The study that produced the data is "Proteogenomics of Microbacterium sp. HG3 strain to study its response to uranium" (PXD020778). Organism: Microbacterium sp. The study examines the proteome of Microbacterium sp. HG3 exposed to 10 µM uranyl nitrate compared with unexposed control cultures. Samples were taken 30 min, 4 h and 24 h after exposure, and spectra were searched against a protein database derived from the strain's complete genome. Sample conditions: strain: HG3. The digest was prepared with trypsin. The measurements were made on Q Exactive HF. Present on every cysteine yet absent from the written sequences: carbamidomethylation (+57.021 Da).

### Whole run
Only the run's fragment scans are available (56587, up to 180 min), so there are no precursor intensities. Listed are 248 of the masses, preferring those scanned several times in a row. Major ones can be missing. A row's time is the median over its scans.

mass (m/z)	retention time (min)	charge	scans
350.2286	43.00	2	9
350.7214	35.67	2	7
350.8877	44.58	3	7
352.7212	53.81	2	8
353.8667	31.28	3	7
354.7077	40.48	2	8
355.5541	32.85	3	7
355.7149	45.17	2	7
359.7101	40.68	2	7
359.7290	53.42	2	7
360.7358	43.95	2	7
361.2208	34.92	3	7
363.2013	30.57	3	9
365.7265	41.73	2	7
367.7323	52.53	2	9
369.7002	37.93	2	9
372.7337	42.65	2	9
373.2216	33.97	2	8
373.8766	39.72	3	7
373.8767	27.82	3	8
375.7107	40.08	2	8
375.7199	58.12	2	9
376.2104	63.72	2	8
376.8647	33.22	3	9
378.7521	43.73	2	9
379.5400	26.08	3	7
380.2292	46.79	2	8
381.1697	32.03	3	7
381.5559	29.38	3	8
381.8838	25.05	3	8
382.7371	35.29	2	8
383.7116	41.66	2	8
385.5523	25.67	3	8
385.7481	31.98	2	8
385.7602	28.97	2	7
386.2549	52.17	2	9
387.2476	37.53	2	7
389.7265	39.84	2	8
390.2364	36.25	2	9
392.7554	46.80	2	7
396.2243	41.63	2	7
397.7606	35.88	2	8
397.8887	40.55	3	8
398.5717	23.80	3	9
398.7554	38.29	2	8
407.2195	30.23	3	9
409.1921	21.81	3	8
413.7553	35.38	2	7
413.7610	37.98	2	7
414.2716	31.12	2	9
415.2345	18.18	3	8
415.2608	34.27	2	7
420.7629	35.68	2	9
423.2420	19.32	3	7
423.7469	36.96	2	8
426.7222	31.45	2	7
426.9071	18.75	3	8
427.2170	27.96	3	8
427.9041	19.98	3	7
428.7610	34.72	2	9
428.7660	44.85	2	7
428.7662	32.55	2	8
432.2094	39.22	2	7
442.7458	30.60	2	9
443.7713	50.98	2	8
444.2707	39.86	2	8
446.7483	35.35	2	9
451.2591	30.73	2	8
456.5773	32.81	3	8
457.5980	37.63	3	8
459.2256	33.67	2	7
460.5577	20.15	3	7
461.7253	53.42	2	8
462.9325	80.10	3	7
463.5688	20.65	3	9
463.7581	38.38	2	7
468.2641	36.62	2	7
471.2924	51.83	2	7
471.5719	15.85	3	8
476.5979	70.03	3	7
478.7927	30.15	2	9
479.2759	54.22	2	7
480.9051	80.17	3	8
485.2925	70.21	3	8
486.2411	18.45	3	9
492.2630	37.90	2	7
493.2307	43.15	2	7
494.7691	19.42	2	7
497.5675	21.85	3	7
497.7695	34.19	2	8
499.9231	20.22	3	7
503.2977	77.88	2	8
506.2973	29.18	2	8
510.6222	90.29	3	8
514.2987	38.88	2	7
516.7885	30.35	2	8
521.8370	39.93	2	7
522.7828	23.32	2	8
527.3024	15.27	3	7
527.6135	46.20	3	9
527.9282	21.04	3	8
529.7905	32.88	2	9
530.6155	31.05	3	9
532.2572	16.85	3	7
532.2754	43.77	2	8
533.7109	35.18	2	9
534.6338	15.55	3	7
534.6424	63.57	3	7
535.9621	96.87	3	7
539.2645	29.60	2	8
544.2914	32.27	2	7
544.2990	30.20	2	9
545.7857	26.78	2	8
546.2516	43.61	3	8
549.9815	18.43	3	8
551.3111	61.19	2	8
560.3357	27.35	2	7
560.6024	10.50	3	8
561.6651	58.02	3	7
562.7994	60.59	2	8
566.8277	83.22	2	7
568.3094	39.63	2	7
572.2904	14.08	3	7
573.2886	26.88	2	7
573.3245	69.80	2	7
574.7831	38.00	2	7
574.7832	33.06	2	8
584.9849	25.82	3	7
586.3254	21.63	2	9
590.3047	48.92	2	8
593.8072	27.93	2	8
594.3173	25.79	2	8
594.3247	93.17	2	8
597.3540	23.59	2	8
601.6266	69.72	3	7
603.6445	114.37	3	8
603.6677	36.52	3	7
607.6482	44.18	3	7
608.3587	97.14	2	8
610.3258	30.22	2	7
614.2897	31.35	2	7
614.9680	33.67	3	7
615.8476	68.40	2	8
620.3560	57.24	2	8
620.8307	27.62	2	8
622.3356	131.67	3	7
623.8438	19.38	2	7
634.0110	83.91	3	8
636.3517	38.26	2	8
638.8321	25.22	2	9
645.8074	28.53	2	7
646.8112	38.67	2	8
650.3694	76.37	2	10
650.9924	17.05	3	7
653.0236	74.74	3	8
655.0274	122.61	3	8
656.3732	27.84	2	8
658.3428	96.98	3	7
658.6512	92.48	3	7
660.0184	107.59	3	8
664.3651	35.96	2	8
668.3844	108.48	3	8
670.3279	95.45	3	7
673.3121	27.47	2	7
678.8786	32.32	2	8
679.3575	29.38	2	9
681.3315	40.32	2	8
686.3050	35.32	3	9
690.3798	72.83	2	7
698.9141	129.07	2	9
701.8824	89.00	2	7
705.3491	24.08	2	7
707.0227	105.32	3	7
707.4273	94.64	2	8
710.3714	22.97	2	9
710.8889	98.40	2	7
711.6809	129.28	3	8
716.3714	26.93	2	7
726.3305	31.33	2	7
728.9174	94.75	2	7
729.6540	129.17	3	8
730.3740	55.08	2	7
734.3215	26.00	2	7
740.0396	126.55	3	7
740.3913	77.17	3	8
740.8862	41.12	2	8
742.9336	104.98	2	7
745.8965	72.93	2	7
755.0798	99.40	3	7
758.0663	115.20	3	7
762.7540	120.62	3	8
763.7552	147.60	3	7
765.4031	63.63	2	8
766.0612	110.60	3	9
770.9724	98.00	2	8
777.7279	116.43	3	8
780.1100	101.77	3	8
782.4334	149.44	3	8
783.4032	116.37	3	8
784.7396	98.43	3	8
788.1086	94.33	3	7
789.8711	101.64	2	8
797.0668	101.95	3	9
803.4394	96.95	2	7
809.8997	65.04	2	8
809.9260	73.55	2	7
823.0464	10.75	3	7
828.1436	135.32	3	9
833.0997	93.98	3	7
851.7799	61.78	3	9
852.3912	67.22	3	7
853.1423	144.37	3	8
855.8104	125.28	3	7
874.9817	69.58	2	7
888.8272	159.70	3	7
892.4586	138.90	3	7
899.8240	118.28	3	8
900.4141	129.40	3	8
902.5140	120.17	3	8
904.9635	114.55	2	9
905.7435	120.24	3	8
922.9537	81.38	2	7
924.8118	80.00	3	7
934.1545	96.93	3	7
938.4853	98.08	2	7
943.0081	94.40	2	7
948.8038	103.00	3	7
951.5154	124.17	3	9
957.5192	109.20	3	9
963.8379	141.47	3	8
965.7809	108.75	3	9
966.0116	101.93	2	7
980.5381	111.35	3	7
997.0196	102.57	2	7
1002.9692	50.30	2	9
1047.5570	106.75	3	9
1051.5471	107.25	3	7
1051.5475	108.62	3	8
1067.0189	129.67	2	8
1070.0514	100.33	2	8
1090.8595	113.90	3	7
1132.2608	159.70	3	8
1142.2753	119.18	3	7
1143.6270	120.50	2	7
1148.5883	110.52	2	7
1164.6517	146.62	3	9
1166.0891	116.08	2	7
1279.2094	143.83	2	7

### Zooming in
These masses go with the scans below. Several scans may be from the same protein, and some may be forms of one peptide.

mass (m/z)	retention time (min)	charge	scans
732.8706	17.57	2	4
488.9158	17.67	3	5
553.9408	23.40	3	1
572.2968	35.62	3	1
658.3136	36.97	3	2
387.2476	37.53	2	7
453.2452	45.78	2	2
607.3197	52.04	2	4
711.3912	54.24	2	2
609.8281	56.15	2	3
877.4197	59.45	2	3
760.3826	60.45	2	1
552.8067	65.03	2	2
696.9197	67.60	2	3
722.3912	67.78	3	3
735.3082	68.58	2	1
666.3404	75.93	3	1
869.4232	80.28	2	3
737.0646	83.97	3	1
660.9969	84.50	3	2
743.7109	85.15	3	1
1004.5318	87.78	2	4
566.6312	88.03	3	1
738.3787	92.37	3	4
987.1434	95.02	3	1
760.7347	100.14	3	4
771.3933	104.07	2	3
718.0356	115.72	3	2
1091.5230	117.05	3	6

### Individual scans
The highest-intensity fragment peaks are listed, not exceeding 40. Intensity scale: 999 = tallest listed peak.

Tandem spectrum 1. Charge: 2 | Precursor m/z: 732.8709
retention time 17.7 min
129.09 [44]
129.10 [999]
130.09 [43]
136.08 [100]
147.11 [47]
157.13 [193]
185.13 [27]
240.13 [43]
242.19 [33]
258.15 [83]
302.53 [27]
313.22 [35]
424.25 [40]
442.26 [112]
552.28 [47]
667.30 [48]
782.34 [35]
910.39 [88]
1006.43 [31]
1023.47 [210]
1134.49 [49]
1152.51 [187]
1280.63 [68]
Assignment: ALKELQDDGGYQK 0.99
Source protein: Basic amino acid ABC transporter substrate-binding protein (F6W70_13265, A0AAD3X2S9, Microbacterium maritypicum)
Peaks accounted for: 129.10 y1-H2O; 130.09 y1-NH3; 136.08 immonium Y; 147.11 y1; 157.13 a2; 185.13 b2; 242.19 int LK; 258.15 y2-NH3; 313.22 b3; 424.25 b4-H2O; 442.26 b4; 552.28 y5; 667.30 y6; 782.34 y7; 910.39 y8; 1023.47 y9; 1134.49 y10-H2O; 1152.51 y10

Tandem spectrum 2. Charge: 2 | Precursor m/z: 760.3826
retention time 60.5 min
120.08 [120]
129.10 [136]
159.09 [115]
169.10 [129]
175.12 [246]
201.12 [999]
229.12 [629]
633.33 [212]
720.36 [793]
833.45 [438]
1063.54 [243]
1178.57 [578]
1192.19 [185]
Assignment: DLIDTEISGGGSTVR 0.99
Peaks accounted for: 175.12 y1; 201.12 a2; 229.12 b2; 633.33 y7; 720.36 y8; 833.45 y9; 1063.54 y11; 1178.57 y12

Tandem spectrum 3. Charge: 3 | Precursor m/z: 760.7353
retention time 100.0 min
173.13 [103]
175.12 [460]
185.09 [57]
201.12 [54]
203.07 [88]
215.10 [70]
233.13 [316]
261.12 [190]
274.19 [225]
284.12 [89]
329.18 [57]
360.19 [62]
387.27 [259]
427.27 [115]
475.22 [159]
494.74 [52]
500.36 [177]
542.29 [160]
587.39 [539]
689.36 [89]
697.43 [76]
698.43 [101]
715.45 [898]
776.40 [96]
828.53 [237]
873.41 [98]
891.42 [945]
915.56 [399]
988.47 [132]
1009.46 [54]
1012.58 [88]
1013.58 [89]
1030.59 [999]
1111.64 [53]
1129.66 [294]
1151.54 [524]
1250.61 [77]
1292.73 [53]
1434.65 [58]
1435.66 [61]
Assignment: KANIDFSDPYVDSLQSLLVR 0.75; else KANLDFSDPYVDSLQSLLVR 0.25
These differ only by I and L, which have the same mass.
Source protein: Basic amino acid ABC transporter substrate-binding protein (F6W70_13265, A0AAD3X2S9, Microbacterium maritypicum)
Peaks accounted for under the best match: 173.13 int SL-CO; 175.12 y1; 201.12 int SL; 203.07 int SD; 215.10 int VD; 233.13 int PY-CO; 261.12 int PY; 274.19 y2; 329.18 int SLQ; 360.19 int PYV; 387.27 y3; 427.27 b4; 475.22 int DPYV; 494.74 b9^2+; 500.36 y4; 542.29 b5; 587.39 y5; 689.36 b6; 697.43 y6-H2O; 698.43 y6-NH3; 715.45 y6; 776.40 b7; 828.53 y7; 873.41 b8-H2O; 891.42 b8; 915.56 y8; 988.47 b9; 1012.58 y9-H2O; 1030.59 y9; 1129.66 y10; 1151.54 b10; 1250.61 b11; 1292.73 y11; 1434.65 b13-H2O; 1435.66 b13-H2O isotope

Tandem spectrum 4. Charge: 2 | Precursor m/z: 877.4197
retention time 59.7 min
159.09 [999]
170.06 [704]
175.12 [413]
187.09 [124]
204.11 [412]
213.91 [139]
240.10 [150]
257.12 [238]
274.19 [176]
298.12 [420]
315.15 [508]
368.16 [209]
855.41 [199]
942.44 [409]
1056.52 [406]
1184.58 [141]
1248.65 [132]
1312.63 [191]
Assignment: WQQQQLSSFM(+15.99)AEVR 0.90
Peaks accounted for: 159.09 immonium W; 175.12 y1; 257.12 int QQ; 274.19 y2; 298.12 b2-NH3; 315.15 b2; 855.41 y7; 942.44 y8

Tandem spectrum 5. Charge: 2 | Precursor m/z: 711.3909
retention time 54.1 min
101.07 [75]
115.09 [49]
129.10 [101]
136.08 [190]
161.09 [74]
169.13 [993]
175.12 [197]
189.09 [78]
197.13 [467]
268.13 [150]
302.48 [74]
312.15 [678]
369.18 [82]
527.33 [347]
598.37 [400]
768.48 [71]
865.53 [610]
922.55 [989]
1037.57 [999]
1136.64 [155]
Assignment: TSPVDGPGLAPLAAR 0.99
Peaks accounted for: 161.09 a2; 169.13 int PV-CO; 175.12 y1; 189.09 b2; 197.13 int PV; 268.13 b3-H2O; 312.15 int PVD; 369.18 int PVDG; 527.33 y5; 598.37 y6; 768.48 y8; 865.53 y9; 922.55 y10; 1037.57 y11; 1136.64 y12

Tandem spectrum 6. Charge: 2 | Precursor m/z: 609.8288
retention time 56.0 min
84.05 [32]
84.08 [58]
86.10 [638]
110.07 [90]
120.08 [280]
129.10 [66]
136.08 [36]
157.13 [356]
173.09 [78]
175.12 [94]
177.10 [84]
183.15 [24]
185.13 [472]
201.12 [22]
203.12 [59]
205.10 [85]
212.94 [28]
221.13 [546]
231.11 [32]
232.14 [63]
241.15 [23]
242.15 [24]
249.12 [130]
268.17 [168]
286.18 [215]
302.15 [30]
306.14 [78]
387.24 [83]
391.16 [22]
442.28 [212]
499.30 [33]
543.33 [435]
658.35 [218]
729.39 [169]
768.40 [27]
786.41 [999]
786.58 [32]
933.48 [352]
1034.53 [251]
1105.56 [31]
Assignment: LATFGADTPLGR 0.99
Source protein: SDR family oxidoreductase (NMQ05_15120, A0ACD4B4K0, Microbacterium maritypicum)
Peaks accounted for: 86.10 immonium L/I; 120.08 immonium F; 157.13 a2; 173.09 int AT; 175.12 y1; 177.10 int FG-CO; 185.13 b2; 205.10 int FG; 221.13 int TF-CO; 231.11 int TF-H2O; 232.14 y2; 249.12 int TF; 268.17 b3-H2O; 286.18 b3; 306.14 int TFG; 391.16 int FGAD; 442.28 y4; 543.33 y5; 658.35 y6; 729.39 y7; 768.40 y8-H2O; 786.41 y8; 933.48 y9; 1034.53 y10; 1105.56 y11

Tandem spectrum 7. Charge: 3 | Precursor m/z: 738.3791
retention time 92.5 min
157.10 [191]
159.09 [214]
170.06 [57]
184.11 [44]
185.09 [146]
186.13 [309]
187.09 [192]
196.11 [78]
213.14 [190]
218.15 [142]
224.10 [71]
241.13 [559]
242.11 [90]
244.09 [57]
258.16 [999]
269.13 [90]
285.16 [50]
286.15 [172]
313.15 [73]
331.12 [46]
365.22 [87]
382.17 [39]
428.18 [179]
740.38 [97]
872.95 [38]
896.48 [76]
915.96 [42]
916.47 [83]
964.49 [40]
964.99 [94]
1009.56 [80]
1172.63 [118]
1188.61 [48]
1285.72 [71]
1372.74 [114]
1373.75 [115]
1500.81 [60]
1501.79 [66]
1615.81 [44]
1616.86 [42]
Assignment: WVPSGADQSLYLRPFMFAK 0.99
Peaks accounted for: 157.10 int PS-CO; 159.09 immonium W; 185.09 int PS; 218.15 y2; 224.10 int PSG-H2O; 242.11 int PSG; 244.09 int DQ; 258.16 a2; 286.15 b2; 313.15 int PSGA; 331.12 int DQS; 365.22 y3; 428.18 int PSGAD; 740.38 y6; 896.48 y7; 915.96 y16^2+; 916.47 y16^2+ isotope; 964.49 y17^2+; 1009.56 y8; 1172.63 y9; 1285.72 y10; 1372.74 y11; 1373.75 y11 isotope; 1500.81 y12

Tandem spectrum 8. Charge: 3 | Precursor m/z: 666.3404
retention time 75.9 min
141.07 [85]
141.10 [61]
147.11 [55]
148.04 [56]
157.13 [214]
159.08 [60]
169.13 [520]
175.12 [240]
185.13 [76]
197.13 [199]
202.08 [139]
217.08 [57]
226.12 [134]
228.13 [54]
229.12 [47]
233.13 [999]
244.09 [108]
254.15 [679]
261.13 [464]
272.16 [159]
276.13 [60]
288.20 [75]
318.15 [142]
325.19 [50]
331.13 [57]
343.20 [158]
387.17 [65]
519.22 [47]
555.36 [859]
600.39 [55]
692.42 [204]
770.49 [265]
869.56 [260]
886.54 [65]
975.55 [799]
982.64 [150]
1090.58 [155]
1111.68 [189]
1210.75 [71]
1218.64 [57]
Assignment: M(+15.99)LGSVAGFQDPWHPAVLR 0.99
Source protein: Phosphoenolpyruvate-protein phosphotransferase (ptsP, A0AAJ5VDB5, Microbacterium maritypicum)
Peaks accounted for: 175.12 y1; 197.13 b2-CH4SO; 228.13 int VAG; 233.13 a2; 244.09 int QD; 254.15 b3-CH4SO; 261.13 b2; 276.13 int FQ; 288.20 y2; 318.15 b3; 387.17 b4-H2O; 555.36 y5; 692.42 y6; 975.55 y8; 1090.58 y9; 1218.64 y10
Another precursor seems to contribute: GTLAINSEVEIVGLRPTVK, 3+, precursor 666.05. Ions: 147.11 y1; 159.08 b2; 272.16 b3; 343.20 b4; 600.39 y5; 770.49 y7; 869.56 y8; 982.64 y9; 1111.68 y10; 1210.75 y11

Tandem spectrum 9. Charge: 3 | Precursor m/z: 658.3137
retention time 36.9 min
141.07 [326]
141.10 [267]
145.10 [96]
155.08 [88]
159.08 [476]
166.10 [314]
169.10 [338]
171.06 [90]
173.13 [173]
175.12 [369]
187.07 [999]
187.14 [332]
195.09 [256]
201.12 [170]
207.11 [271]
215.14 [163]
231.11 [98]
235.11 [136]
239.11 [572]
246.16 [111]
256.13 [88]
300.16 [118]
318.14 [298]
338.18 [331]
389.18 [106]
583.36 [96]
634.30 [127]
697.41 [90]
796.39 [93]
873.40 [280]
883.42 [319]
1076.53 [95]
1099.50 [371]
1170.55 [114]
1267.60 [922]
Assignment: GELSFTAPASESGSGKEYR 0.99
Peaks accounted for: 141.10 int AP-CO; 159.08 a2; 169.10 int AP; 173.13 int LS-CO; 175.12 y1; 187.07 b2; 201.12 int LS; 207.11 int SF-CO; 235.11 int SF; 256.13 int PAS; 300.16 b3; 338.18 y2; 634.30 y12^2+; 796.39 y7; 883.42 y8; 1099.50 y10; 1170.55 y11; 1267.60 y12

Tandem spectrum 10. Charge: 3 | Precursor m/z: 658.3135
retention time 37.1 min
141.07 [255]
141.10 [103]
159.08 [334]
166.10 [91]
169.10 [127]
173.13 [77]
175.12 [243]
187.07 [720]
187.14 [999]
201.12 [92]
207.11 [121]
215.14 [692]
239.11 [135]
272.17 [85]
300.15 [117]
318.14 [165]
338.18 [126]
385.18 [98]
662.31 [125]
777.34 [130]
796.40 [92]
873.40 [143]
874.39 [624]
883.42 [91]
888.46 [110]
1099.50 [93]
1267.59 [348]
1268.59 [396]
The same precursor as scan 9 and at about the same time. The peaks in common include scan 9's b2, b3, y1, y2, y7, y8, y10 and y12.
Assignment: GELSFTAPASESGSGKEYR 0.90
Peaks accounted for: 159.08 a2; 175.12 y1; 187.07 b2; 300.15 b3; 338.18 y2; 796.40 y7; 883.42 y8; 1099.50 y10; 1267.59 y12; 1268.59 y12 isotope

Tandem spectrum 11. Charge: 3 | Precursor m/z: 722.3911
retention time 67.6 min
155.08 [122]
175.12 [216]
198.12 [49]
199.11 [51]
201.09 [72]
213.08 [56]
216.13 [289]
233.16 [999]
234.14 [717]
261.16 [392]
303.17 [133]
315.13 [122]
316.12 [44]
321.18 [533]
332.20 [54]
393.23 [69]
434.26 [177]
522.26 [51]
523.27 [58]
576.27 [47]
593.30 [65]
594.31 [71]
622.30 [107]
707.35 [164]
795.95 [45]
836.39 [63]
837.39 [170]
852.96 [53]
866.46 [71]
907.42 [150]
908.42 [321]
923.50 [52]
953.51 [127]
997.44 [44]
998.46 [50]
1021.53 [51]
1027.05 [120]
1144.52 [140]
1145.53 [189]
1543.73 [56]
Assignment: IFAEDLRPYRDELIISSK 0.90
Peaks accounted for: 201.09 int AE; 216.13 y2-H2O; 233.16 a2; 234.14 y2; 261.16 b2; 303.17 y3-H2O; 321.18 y3; 332.20 b3; 434.26 y4; 576.27 b5; 866.46 b14^2+

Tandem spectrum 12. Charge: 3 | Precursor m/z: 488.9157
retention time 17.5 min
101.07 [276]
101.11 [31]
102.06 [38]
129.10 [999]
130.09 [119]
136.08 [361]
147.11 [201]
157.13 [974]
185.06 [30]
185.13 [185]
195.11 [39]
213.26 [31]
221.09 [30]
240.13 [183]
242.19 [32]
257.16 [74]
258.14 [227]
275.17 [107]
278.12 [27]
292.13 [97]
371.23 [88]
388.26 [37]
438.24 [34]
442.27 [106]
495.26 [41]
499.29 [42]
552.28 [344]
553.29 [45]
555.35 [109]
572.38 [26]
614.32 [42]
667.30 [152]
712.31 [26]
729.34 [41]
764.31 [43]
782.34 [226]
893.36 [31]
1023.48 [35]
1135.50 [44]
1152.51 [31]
Same neutral mass as scan 1, at another charge and at about the same time. Shared peaks include scan 1's b2, b4, y1, y5, y6, y7, y9 and y10.
Assignment: ALKELQDDGGYQK 0.99
Source protein: Basic amino acid ABC transporter substrate-binding protein (F6W70_13265, A0AAD3X2S9, Microbacterium maritypicum)
Peaks accounted for: 101.07 immonium Q; 101.11 immonium K; 102.06 immonium E; 129.10 y1-H2O; 130.09 y1-NH3; 136.08 immonium Y; 147.11 y1; 157.13 a2; 185.13 b2; 221.09 int GY; 242.19 int LK; 257.16 y2-H2O; 258.14 y2-NH3; 275.17 y2; 278.12 int GGY; 292.13 int YQ; 371.23 int LKE; 438.24 y3; 442.27 b4; 495.26 y4; 499.29 int KELQ; 552.28 y5; 555.35 b5; 667.30 y6; 782.34 y7; 893.36 y8-NH3; 1023.48 y9; 1152.51 y10

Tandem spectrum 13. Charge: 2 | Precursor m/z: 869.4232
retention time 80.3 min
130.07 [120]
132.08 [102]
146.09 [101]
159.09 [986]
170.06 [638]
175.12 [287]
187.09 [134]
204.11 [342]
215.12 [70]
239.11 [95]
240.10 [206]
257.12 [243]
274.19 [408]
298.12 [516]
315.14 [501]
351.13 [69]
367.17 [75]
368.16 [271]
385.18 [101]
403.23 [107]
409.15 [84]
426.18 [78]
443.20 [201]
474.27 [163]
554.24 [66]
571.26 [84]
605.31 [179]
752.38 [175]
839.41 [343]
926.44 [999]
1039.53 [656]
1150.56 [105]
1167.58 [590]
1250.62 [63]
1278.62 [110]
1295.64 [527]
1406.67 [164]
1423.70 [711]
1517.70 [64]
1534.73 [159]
Against scan 4, this peptide measures about 15.99 Da lighter. The peaks in common include that scan's b2, y1 and y2. Moved by the same mass: scan 4's y7 to 839.41, y8 to 926.44.
Assignment: WQQQQLSSFMAEVR 0.99
Peaks accounted for: 159.09 immonium W; 175.12 y1; 257.12 int QQ; 274.19 y2; 298.12 b2-NH3; 315.14 b2; 385.18 int QQQ; 403.23 y3; 426.18 b3-NH3; 443.20 b3; 474.27 y4; 554.24 b4-NH3; 571.26 b4; 605.31 y5; 752.38 y6; 839.41 y7; 926.44 y8; 1039.53 y9; 1150.56 y10-NH3; 1167.58 y10; 1278.62 y11-NH3; 1295.64 y11; 1406.67 y12-NH3; 1423.70 y12; 1534.73 y13-NH3

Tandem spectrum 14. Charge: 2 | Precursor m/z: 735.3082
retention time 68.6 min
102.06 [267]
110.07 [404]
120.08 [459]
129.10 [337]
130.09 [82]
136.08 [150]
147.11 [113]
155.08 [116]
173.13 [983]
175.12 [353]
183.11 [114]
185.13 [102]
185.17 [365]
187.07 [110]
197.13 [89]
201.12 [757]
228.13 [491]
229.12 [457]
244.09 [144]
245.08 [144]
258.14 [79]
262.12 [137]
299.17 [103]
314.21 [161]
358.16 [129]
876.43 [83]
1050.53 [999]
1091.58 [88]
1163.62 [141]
Assignment: no reliable match

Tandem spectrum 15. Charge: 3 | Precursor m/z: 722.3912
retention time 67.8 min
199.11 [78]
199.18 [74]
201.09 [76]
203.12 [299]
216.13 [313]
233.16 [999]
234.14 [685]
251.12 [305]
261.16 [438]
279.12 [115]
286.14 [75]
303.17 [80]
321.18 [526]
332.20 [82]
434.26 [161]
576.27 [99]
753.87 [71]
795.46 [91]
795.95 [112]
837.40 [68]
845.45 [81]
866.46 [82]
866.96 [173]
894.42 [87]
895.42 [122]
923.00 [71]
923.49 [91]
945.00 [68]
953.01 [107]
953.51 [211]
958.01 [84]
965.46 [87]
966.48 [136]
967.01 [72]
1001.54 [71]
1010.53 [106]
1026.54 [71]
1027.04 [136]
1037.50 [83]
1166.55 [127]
The same precursor as scan 11 and at about the same time. Recurring here: scan 11's b2, b3, b5, b14^2+, y2, y3 and y4.
Assignment: IFAEDLRPYRDELIISSK 0.90
Peaks accounted for: 201.09 int AE; 216.13 y2-H2O; 233.16 a2; 234.14 y2; 261.16 b2; 303.17 y3-H2O; 321.18 y3; 332.20 b3; 434.26 y4; 576.27 b5; 795.46 y13^2+; 795.95 y13^2+ isotope; 845.45 b7; 866.46 b14^2+; 923.00 b15^2+; 953.01 y16^2+; 953.51 y16^2+ isotope; 958.01 b16-NH3^2+; 1026.54 y17^2+; 1027.04 y17^2+ isotope

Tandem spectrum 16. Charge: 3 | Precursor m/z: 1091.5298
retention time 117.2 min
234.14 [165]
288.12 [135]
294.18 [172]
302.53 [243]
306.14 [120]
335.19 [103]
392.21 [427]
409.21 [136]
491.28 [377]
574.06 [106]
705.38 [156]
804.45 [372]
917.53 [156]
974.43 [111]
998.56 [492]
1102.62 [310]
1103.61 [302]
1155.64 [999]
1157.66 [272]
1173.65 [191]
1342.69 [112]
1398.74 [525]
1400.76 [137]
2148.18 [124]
Assignment: no reliable match

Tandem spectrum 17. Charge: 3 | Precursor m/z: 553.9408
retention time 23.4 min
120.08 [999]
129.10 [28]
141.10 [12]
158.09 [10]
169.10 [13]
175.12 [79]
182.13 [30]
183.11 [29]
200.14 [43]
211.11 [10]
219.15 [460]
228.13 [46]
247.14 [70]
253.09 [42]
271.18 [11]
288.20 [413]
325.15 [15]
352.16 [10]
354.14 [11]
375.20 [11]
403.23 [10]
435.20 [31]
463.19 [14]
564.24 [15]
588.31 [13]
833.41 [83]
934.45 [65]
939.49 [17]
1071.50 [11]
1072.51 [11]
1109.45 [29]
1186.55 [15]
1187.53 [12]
Assignment: FVQVDHTGSTNADLR 0.99
Peaks accounted for: 120.08 immonium F; 158.09 y1-NH3; 175.12 y1; 200.14 int VQ-CO; 219.15 a2; 228.13 int VQ; 247.14 b2; 253.09 int DH; 271.18 y2-NH3; 288.20 y2; 352.16 int VDH; 354.14 int DHT; 375.20 b3; 403.23 y3; 588.31 y5; 833.41 y8; 934.45 y9; 1072.51 b10; 1186.55 b11

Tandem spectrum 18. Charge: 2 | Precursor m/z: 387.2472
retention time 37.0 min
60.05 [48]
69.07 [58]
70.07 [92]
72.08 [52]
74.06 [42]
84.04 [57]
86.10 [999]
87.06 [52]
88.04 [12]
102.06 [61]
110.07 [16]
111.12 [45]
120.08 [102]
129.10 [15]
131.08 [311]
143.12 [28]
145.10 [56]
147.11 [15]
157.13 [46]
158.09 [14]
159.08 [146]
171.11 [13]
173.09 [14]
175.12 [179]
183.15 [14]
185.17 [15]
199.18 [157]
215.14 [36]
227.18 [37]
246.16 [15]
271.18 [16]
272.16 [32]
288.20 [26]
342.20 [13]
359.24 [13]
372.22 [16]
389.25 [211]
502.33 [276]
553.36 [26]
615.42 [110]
Assignment: SAIITIR 0.98
Peaks accounted for: 60.05 a1; 74.06 immonium T; 86.10 immonium L/I; 131.08 a2; 158.09 y1-NH3; 159.08 b2; 175.12 y1; 199.18 int II-CO; 215.14 int IT; 227.18 int II; 271.18 y2-NH3; 272.16 b3; 288.20 y2; 372.22 y3-NH3; 389.25 y3; 502.33 y4; 615.42 y5

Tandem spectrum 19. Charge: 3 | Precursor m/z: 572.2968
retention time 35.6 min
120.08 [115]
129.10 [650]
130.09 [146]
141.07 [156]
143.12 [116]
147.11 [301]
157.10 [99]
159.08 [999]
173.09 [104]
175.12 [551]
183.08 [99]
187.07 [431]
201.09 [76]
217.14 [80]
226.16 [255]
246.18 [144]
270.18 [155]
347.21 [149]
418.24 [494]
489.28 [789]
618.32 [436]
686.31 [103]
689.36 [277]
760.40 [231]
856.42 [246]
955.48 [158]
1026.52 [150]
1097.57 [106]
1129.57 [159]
Assignment: VGIVERDADAAEAATAR 0.95
Peaks accounted for: 129.10 a2; 157.10 b2; 159.08 int DA-CO; 173.09 int AT; 175.12 y1; 183.08 int AE-H2O; 187.07 int DA; 201.09 int AE; 270.18 b3; 347.21 y3; 418.24 y4; 489.28 y5; 618.32 y6; 689.36 y7; 760.40 y8; 955.48 b9; 1026.52 b10; 1097.57 b11

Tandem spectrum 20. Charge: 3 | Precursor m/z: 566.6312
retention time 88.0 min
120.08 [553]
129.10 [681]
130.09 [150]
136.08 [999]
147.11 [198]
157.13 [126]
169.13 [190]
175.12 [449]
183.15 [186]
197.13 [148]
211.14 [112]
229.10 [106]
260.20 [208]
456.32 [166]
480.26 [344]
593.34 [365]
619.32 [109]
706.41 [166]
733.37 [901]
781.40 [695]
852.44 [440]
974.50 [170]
Assignment: RVFDTNLAGMLFSAR 0.99
Source protein: SDR family oxidoreductase (NMQ05_15120, A0ACD4B4K0, Microbacterium maritypicum)
Peaks accounted for: 120.08 b2-NH3^2+; 175.12 y1; 480.26 y4; 593.34 y5; 619.32 b5; 733.37 b6; 781.40 y7; 852.44 y8; 974.50 b9

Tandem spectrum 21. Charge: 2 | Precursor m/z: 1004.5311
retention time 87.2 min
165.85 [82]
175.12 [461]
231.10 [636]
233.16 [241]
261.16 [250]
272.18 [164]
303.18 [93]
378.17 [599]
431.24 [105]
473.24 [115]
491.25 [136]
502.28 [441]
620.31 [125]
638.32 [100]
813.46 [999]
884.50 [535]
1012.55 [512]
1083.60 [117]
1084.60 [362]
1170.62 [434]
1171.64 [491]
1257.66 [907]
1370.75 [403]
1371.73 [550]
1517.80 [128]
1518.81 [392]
Assignment: TEFLFLSSAQAPTIAQQR 0.99
Source protein: Phosphoenolpyruvate-protein phosphotransferase (ptsP, A0AAJ5VDB5, Microbacterium maritypicum)
Peaks accounted for: 175.12 y1; 231.10 b2; 233.16 int FL-CO; 261.16 int FL; 303.18 y2; 378.17 b3; 431.24 y3; 473.24 b4-H2O; 491.25 b4; 502.28 y4; 620.31 b5-H2O; 638.32 b5; 813.46 y7; 884.50 y8; 1012.55 y9; 1083.60 y10; 1170.62 y11; 1257.66 y12; 1370.75 y13; 1517.80 y14

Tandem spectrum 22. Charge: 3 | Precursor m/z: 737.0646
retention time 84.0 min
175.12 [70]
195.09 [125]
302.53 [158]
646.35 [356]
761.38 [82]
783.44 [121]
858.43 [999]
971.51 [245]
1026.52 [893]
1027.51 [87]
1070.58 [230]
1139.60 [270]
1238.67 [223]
Assignment: RLVDLADAGDIVLPDGEVVSR 0.90
Peaks accounted for: 175.12 y1; 646.35 y6; 761.38 y7; 783.44 b7; 858.43 y8; 971.51 y9; 1026.52 b10; 1070.58 y10; 1139.60 b11; 1238.67 b12

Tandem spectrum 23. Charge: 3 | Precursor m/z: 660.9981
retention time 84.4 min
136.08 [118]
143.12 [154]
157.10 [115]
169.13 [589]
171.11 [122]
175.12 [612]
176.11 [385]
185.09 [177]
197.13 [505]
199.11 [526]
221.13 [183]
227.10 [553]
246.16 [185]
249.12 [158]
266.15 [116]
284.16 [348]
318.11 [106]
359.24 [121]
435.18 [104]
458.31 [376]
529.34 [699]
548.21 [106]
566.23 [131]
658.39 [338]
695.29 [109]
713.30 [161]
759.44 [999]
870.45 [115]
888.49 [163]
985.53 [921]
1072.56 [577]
Assignment: FTGEMFPVSPETEAVIAR 0.99
Peaks accounted for: 143.12 int AV-CO; 157.10 int SP-CO; 169.13 int PV-CO; 171.11 int AV; 175.12 y1; 185.09 int SP; 197.13 int PV; 199.11 int PE-CO; 221.13 a2; 227.10 int PE; 246.16 y2; 249.12 b2; 266.15 int PVS-H2O; 284.16 int PVS; 318.11 int GEM; 359.24 y3; 435.18 b4; 458.31 y4; 529.34 y5; 548.21 b5-H2O; 566.23 b5; 658.39 y6; 695.29 b6-H2O; 713.30 b6; 759.44 y7; 870.45 y8-H2O; 888.49 y8; 985.53 y9; 1072.56 y10

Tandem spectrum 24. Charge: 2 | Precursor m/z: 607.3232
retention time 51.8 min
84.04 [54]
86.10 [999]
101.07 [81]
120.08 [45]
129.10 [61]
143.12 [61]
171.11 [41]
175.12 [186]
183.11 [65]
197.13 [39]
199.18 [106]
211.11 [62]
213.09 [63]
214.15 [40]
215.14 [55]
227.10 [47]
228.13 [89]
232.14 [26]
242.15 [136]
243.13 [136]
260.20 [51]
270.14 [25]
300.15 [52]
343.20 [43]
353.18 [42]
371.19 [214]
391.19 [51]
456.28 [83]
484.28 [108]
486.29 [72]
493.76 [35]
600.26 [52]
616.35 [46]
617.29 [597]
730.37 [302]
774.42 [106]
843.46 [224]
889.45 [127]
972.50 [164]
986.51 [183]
Assignment: AGIEIIPESER 0.99
Source protein: Cytosine permease (NMQ05_15205, A0ACD4B4H8, Microbacterium maritypicum)
Peaks accounted for: 84.04 immonium E-H2O; 86.10 immonium L/I; 101.07 a2; 143.12 int GI-CO; 171.11 int GI; 175.12 y1; 214.15 a3; 215.14 int IE-CO; 227.10 int PE; 242.15 b3; 243.13 int IE; 300.15 int GIE; 343.20 a4; 353.18 b4-H2O; 371.19 b4; 391.19 y3; 456.28 a5; 484.28 b5; 600.26 y5-NH3; 617.29 y5; 730.37 y6; 843.46 y7; 972.50 y8

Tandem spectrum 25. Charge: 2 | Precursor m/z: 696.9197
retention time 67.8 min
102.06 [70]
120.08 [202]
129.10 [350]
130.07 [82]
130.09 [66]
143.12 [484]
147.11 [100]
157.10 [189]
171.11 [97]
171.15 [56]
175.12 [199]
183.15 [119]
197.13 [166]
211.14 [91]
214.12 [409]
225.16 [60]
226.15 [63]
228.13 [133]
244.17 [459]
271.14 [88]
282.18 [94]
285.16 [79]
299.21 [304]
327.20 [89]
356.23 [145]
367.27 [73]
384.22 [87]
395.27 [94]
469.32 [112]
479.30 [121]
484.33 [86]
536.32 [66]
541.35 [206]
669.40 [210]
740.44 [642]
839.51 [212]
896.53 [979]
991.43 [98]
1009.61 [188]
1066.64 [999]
Assignment: GVGIGLGVAQGPIVR 0.99
Source protein: Phosphoenolpyruvate-protein phosphotransferase (ptsP, A0AAJ5VDB5, Microbacterium maritypicum)
Peaks accounted for: 129.10 a2; 143.12 int GI-CO; 157.10 b2; 171.11 int GI; 175.12 y1; 183.15 int PI-CO; 211.14 int PI; 214.12 b3; 228.13 int GIG; 299.21 a4; 327.20 b4; 356.23 a5; 384.22 b5; 479.30 b6-H2O; 484.33 y4; 536.32 b7-H2O; 541.35 y5; 669.40 y6; 740.44 y7; 839.51 y8; 896.53 y9; 1009.61 y10; 1066.64 y11

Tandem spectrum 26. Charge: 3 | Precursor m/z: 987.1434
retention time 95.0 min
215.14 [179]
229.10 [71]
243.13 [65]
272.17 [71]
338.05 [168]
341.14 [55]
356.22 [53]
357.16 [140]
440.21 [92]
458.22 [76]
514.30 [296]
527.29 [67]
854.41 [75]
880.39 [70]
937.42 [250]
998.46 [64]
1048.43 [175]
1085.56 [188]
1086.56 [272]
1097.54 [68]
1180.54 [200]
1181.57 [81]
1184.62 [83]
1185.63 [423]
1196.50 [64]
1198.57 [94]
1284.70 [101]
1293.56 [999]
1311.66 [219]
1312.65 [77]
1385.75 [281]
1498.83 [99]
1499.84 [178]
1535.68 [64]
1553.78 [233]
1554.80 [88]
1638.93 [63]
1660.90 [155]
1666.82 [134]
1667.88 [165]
Assignment: AADRLPDDGSVTLIELPMQGGAMDEMVK 0.90
Peaks accounted for: 215.14 int TL; 229.10 int PM; 243.13 int IE; 357.16 int PMQ; 527.29 b5; 854.41 b8; 880.39 y8; 937.42 y9; 998.46 b10; 1048.43 y10-NH3; 1097.54 b11; 1180.54 b12-H2O; 1181.57 b12-NH3; 1196.50 y11; 1198.57 b12; 1293.56 y12; 1311.66 b13; 1535.68 y14; 1553.78 b15

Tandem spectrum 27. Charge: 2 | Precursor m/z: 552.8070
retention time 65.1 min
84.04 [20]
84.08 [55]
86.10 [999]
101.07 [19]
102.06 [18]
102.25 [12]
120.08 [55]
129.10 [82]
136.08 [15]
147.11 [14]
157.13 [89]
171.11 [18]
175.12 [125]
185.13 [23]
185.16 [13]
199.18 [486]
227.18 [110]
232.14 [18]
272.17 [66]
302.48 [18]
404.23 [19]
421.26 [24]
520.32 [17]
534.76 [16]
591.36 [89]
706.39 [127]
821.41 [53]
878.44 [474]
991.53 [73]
Assignment: LLGDDAVFVR 0.99
Peaks accounted for: 86.10 immonium L/I; 120.08 immonium F; 171.11 int LG; 175.12 y1; 199.18 a2; 227.18 b2; 404.23 y3-NH3; 421.26 y3; 520.32 y4; 591.36 y5; 706.39 y6; 821.41 y7; 878.44 y8; 991.53 y9

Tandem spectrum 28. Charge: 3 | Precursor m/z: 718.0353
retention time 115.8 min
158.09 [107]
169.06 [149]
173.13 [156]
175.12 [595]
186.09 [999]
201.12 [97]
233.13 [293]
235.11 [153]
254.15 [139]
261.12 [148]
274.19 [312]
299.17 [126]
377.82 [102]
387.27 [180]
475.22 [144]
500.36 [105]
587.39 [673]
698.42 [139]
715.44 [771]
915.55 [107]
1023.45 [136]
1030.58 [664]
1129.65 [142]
Assignment: ANIDFSDPYVDSLQSLLVR 0.75; else ANLDFSDPYVDSLQSLLVR 0.25
These differ only by I and L, which have the same mass.
Source protein: Basic amino acid ABC transporter substrate-binding protein (F6W70_13265, A0AAD3X2S9, Microbacterium maritypicum)
Peaks accounted for under the best match: 158.09 a2; 169.06 b2-NH3; 173.13 int SL-CO; 175.12 y1; 186.09 b2; 201.12 int SL; 233.13 int PY-CO; 235.11 int FS; 261.12 int PY; 274.19 y2; 299.17 b3; 387.27 y3; 475.22 int DPYV; 500.36 y4; 587.39 y5; 698.42 y6-NH3; 715.44 y6; 915.55 y8; 1023.45 b9; 1030.58 y9; 1129.65 y10

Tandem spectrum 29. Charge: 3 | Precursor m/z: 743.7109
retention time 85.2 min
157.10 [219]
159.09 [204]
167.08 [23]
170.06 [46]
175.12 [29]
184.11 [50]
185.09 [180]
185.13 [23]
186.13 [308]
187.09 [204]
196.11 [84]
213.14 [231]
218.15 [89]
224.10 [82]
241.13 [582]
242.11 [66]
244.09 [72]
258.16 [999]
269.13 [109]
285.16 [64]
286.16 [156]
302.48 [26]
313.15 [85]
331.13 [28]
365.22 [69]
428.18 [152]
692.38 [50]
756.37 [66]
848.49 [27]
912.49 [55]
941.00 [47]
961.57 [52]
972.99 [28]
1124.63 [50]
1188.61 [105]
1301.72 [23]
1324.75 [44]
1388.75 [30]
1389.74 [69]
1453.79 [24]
Relative to scan 7, the neutral mass is about 16.00 Da heavier. The peaks in common include scan 7's b2, y2 and y3. Shifted by that mass: that scan's y6 to 756.37, y7 to 912.49, y9 to 1188.61, y10 to 1301.72, y11 to 1388.75.
Assignment: WVPSGADQSLYLRPFM(+15.99)FAK 0.90
Peaks accounted for: 159.09 immonium W; 218.15 y2; 224.10 int PSG-H2O; 242.11 int PSG; 244.09 int GAD; 258.16 a2; 286.16 b2; 313.15 int PSGA; 331.13 int DQS; 365.22 y3; 428.18 int PSGAD; 692.38 y6-CH4SO; 756.37 y6; 912.49 y7; 961.57 y8-CH4SO; 1124.63 y9-CH4SO; 1188.61 y9; 1301.72 y10; 1324.75 y11-CH4SO; 1388.75 y11

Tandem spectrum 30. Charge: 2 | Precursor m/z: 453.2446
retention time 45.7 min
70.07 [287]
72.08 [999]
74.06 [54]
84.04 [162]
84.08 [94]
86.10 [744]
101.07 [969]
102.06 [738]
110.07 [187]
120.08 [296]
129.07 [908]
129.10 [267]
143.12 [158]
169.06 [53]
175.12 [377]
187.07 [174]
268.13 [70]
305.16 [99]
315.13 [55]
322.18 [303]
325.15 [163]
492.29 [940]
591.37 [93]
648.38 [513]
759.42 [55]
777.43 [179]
Assignment: GAEGVGLFR 0.99
Source protein: Phosphoenolpyruvate-protein phosphotransferase (ptsP, A0AAJ5VDB5, Microbacterium maritypicum)
Peaks accounted for: 72.08 immonium V; 84.04 immonium E-H2O; 86.10 immonium L/I; 101.07 a2; 102.06 immonium E; 120.08 immonium F; 129.07 b2; 169.06 int EG-H2O; 175.12 y1; 187.07 int EG; 305.16 y2-NH3; 315.13 b4; 322.18 y2; 492.29 y4; 591.37 y5; 648.38 y6; 759.42 y7-H2O; 777.43 y7

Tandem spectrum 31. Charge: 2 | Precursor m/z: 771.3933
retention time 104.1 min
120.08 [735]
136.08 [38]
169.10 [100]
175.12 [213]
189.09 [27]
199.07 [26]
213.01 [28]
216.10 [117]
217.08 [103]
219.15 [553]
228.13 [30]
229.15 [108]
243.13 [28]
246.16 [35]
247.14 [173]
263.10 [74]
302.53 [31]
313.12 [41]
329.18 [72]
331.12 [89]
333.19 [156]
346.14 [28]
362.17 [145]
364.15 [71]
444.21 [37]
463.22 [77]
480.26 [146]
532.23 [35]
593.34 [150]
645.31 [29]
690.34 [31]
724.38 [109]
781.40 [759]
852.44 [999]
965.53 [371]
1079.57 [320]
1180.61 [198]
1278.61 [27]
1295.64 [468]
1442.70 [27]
Compared with scan 20, the neutral mass is about 156.10 Da lighter. Shared peaks include that scan's y1, y4, y5, y7 and y8. Moved by the same mass: scan 20's b5 to 463.22 (b4 here).
Assignment: VFDTNLAGMLFSAR 0.99
Source protein: SDR family oxidoreductase (NMQ05_15120, A0ACD4B4K0, Microbacterium maritypicum)
Peaks accounted for: 120.08 immonium F; 175.12 y1; 189.09 int DT-CO; 199.07 int DT-H2O; 216.10 int TN; 217.08 int DT; 219.15 a2; 228.13 int NL; 246.16 y2; 247.14 b2; 263.10 int FD; 329.18 int TNL; 331.12 int DTN; 333.19 y3; 346.14 int FDT-H2O; 362.17 b3; 364.15 int FDT; 444.21 int DTNL; 463.22 b4; 480.26 y4; 593.34 y5; 690.34 b6; 724.38 y6; 781.40 y7; 852.44 y8; 965.53 y9; 1079.57 y10; 1180.61 y11; 1278.61 b12-H2O; 1295.64 y12; 1442.70 y13

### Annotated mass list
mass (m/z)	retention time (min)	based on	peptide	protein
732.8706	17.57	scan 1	ALKELQDDGGYQK	Basic amino acid ABC transporter substrate-binding protein (A0AAD3X2S9)
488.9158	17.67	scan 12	ALKELQDDGGYQK	Basic amino acid ABC transporter substrate-binding protein (A0AAD3X2S9)
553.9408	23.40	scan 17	FVQVDHTGSTNADLR	-
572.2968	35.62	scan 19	VGIVERDADAAEAATAR	-
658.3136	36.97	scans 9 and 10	GELSFTAPASESGSGKEYR	-
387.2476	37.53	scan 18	SAIITIR	-
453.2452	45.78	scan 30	GAEGVGLFR	ptsP
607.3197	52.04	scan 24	AGIEIIPESER	Cytosine permease (A0ACD4B4H8)
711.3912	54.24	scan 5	TSPVDGPGLAPLAAR	-
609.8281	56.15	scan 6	LATFGADTPLGR	SDR family oxidoreductase (A0ACD4B4K0)
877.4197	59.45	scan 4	WQQQQLSSFM(+15.99)AEVR	-
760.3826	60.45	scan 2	DLIDTEISGGGSTVR	-
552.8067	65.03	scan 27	LLGDDAVFVR	-
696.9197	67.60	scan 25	GVGIGLGVAQGPIVR	ptsP
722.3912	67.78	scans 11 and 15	IFAEDLRPYRDELIISSK	-
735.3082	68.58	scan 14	unknown	-
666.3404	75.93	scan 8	M(+15.99)LGSVAGFQDPWHPAVLR	ptsP
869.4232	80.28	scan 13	WQQQQLSSFMAEVR	-
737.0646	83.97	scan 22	RLVDLADAGDIVLPDGEVVSR	-
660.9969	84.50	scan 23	FTGEMFPVSPETEAVIAR	-
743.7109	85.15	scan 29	WVPSGADQSLYLRPFM(+15.99)FAK	-
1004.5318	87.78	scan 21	TEFLFLSSAQAPTIAQQR	ptsP
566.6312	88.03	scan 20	RVFDTNLAGMLFSAR	SDR family oxidoreductase (A0ACD4B4K0)
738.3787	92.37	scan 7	WVPSGADQSLYLRPFMFAK	-
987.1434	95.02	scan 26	AADRLPDDGSVTLIELPMQGGAMDEMVK	-
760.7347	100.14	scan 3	KANIDFSDPYVDSLQSLLVR (I or L uncertain)	Basic amino acid ABC transporter substrate-binding protein (A0AAD3X2S9)
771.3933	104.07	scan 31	VFDTNLAGMLFSAR	SDR family oxidoreductase (A0ACD4B4K0)
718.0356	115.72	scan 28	ANIDFSDPYVDSLQSLLVR (I or L uncertain)	Basic amino acid ABC transporter substrate-binding protein (A0AAD3X2S9)
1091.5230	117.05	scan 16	unknown	-

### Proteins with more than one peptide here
- Scans 1, 3, 12 and 28: 3 peptides of Basic amino acid ABC transporter substrate-binding protein (F6W70_13265, A0AAD3X2S9, Microbacterium maritypicum). These scans cover residues 126-145 and 251-263 of its 272 residues.
- Scans 6, 20 and 31: 3 peptides of SDR family oxidoreductase (NMQ05_15120, A0ACD4B4K0, Microbacterium maritypicum). These scans cover residues 156-170 and 248-259 of its 294 residues.
- Scans 8, 21, 25 and 30: 4 peptides of Phosphoenolpyruvate-protein phosphotransferase (ptsP, A0AAJ5VDB5, Microbacterium maritypicum). These scans cover residues 6-20, 278-304 and 446-463 of its 561 residues.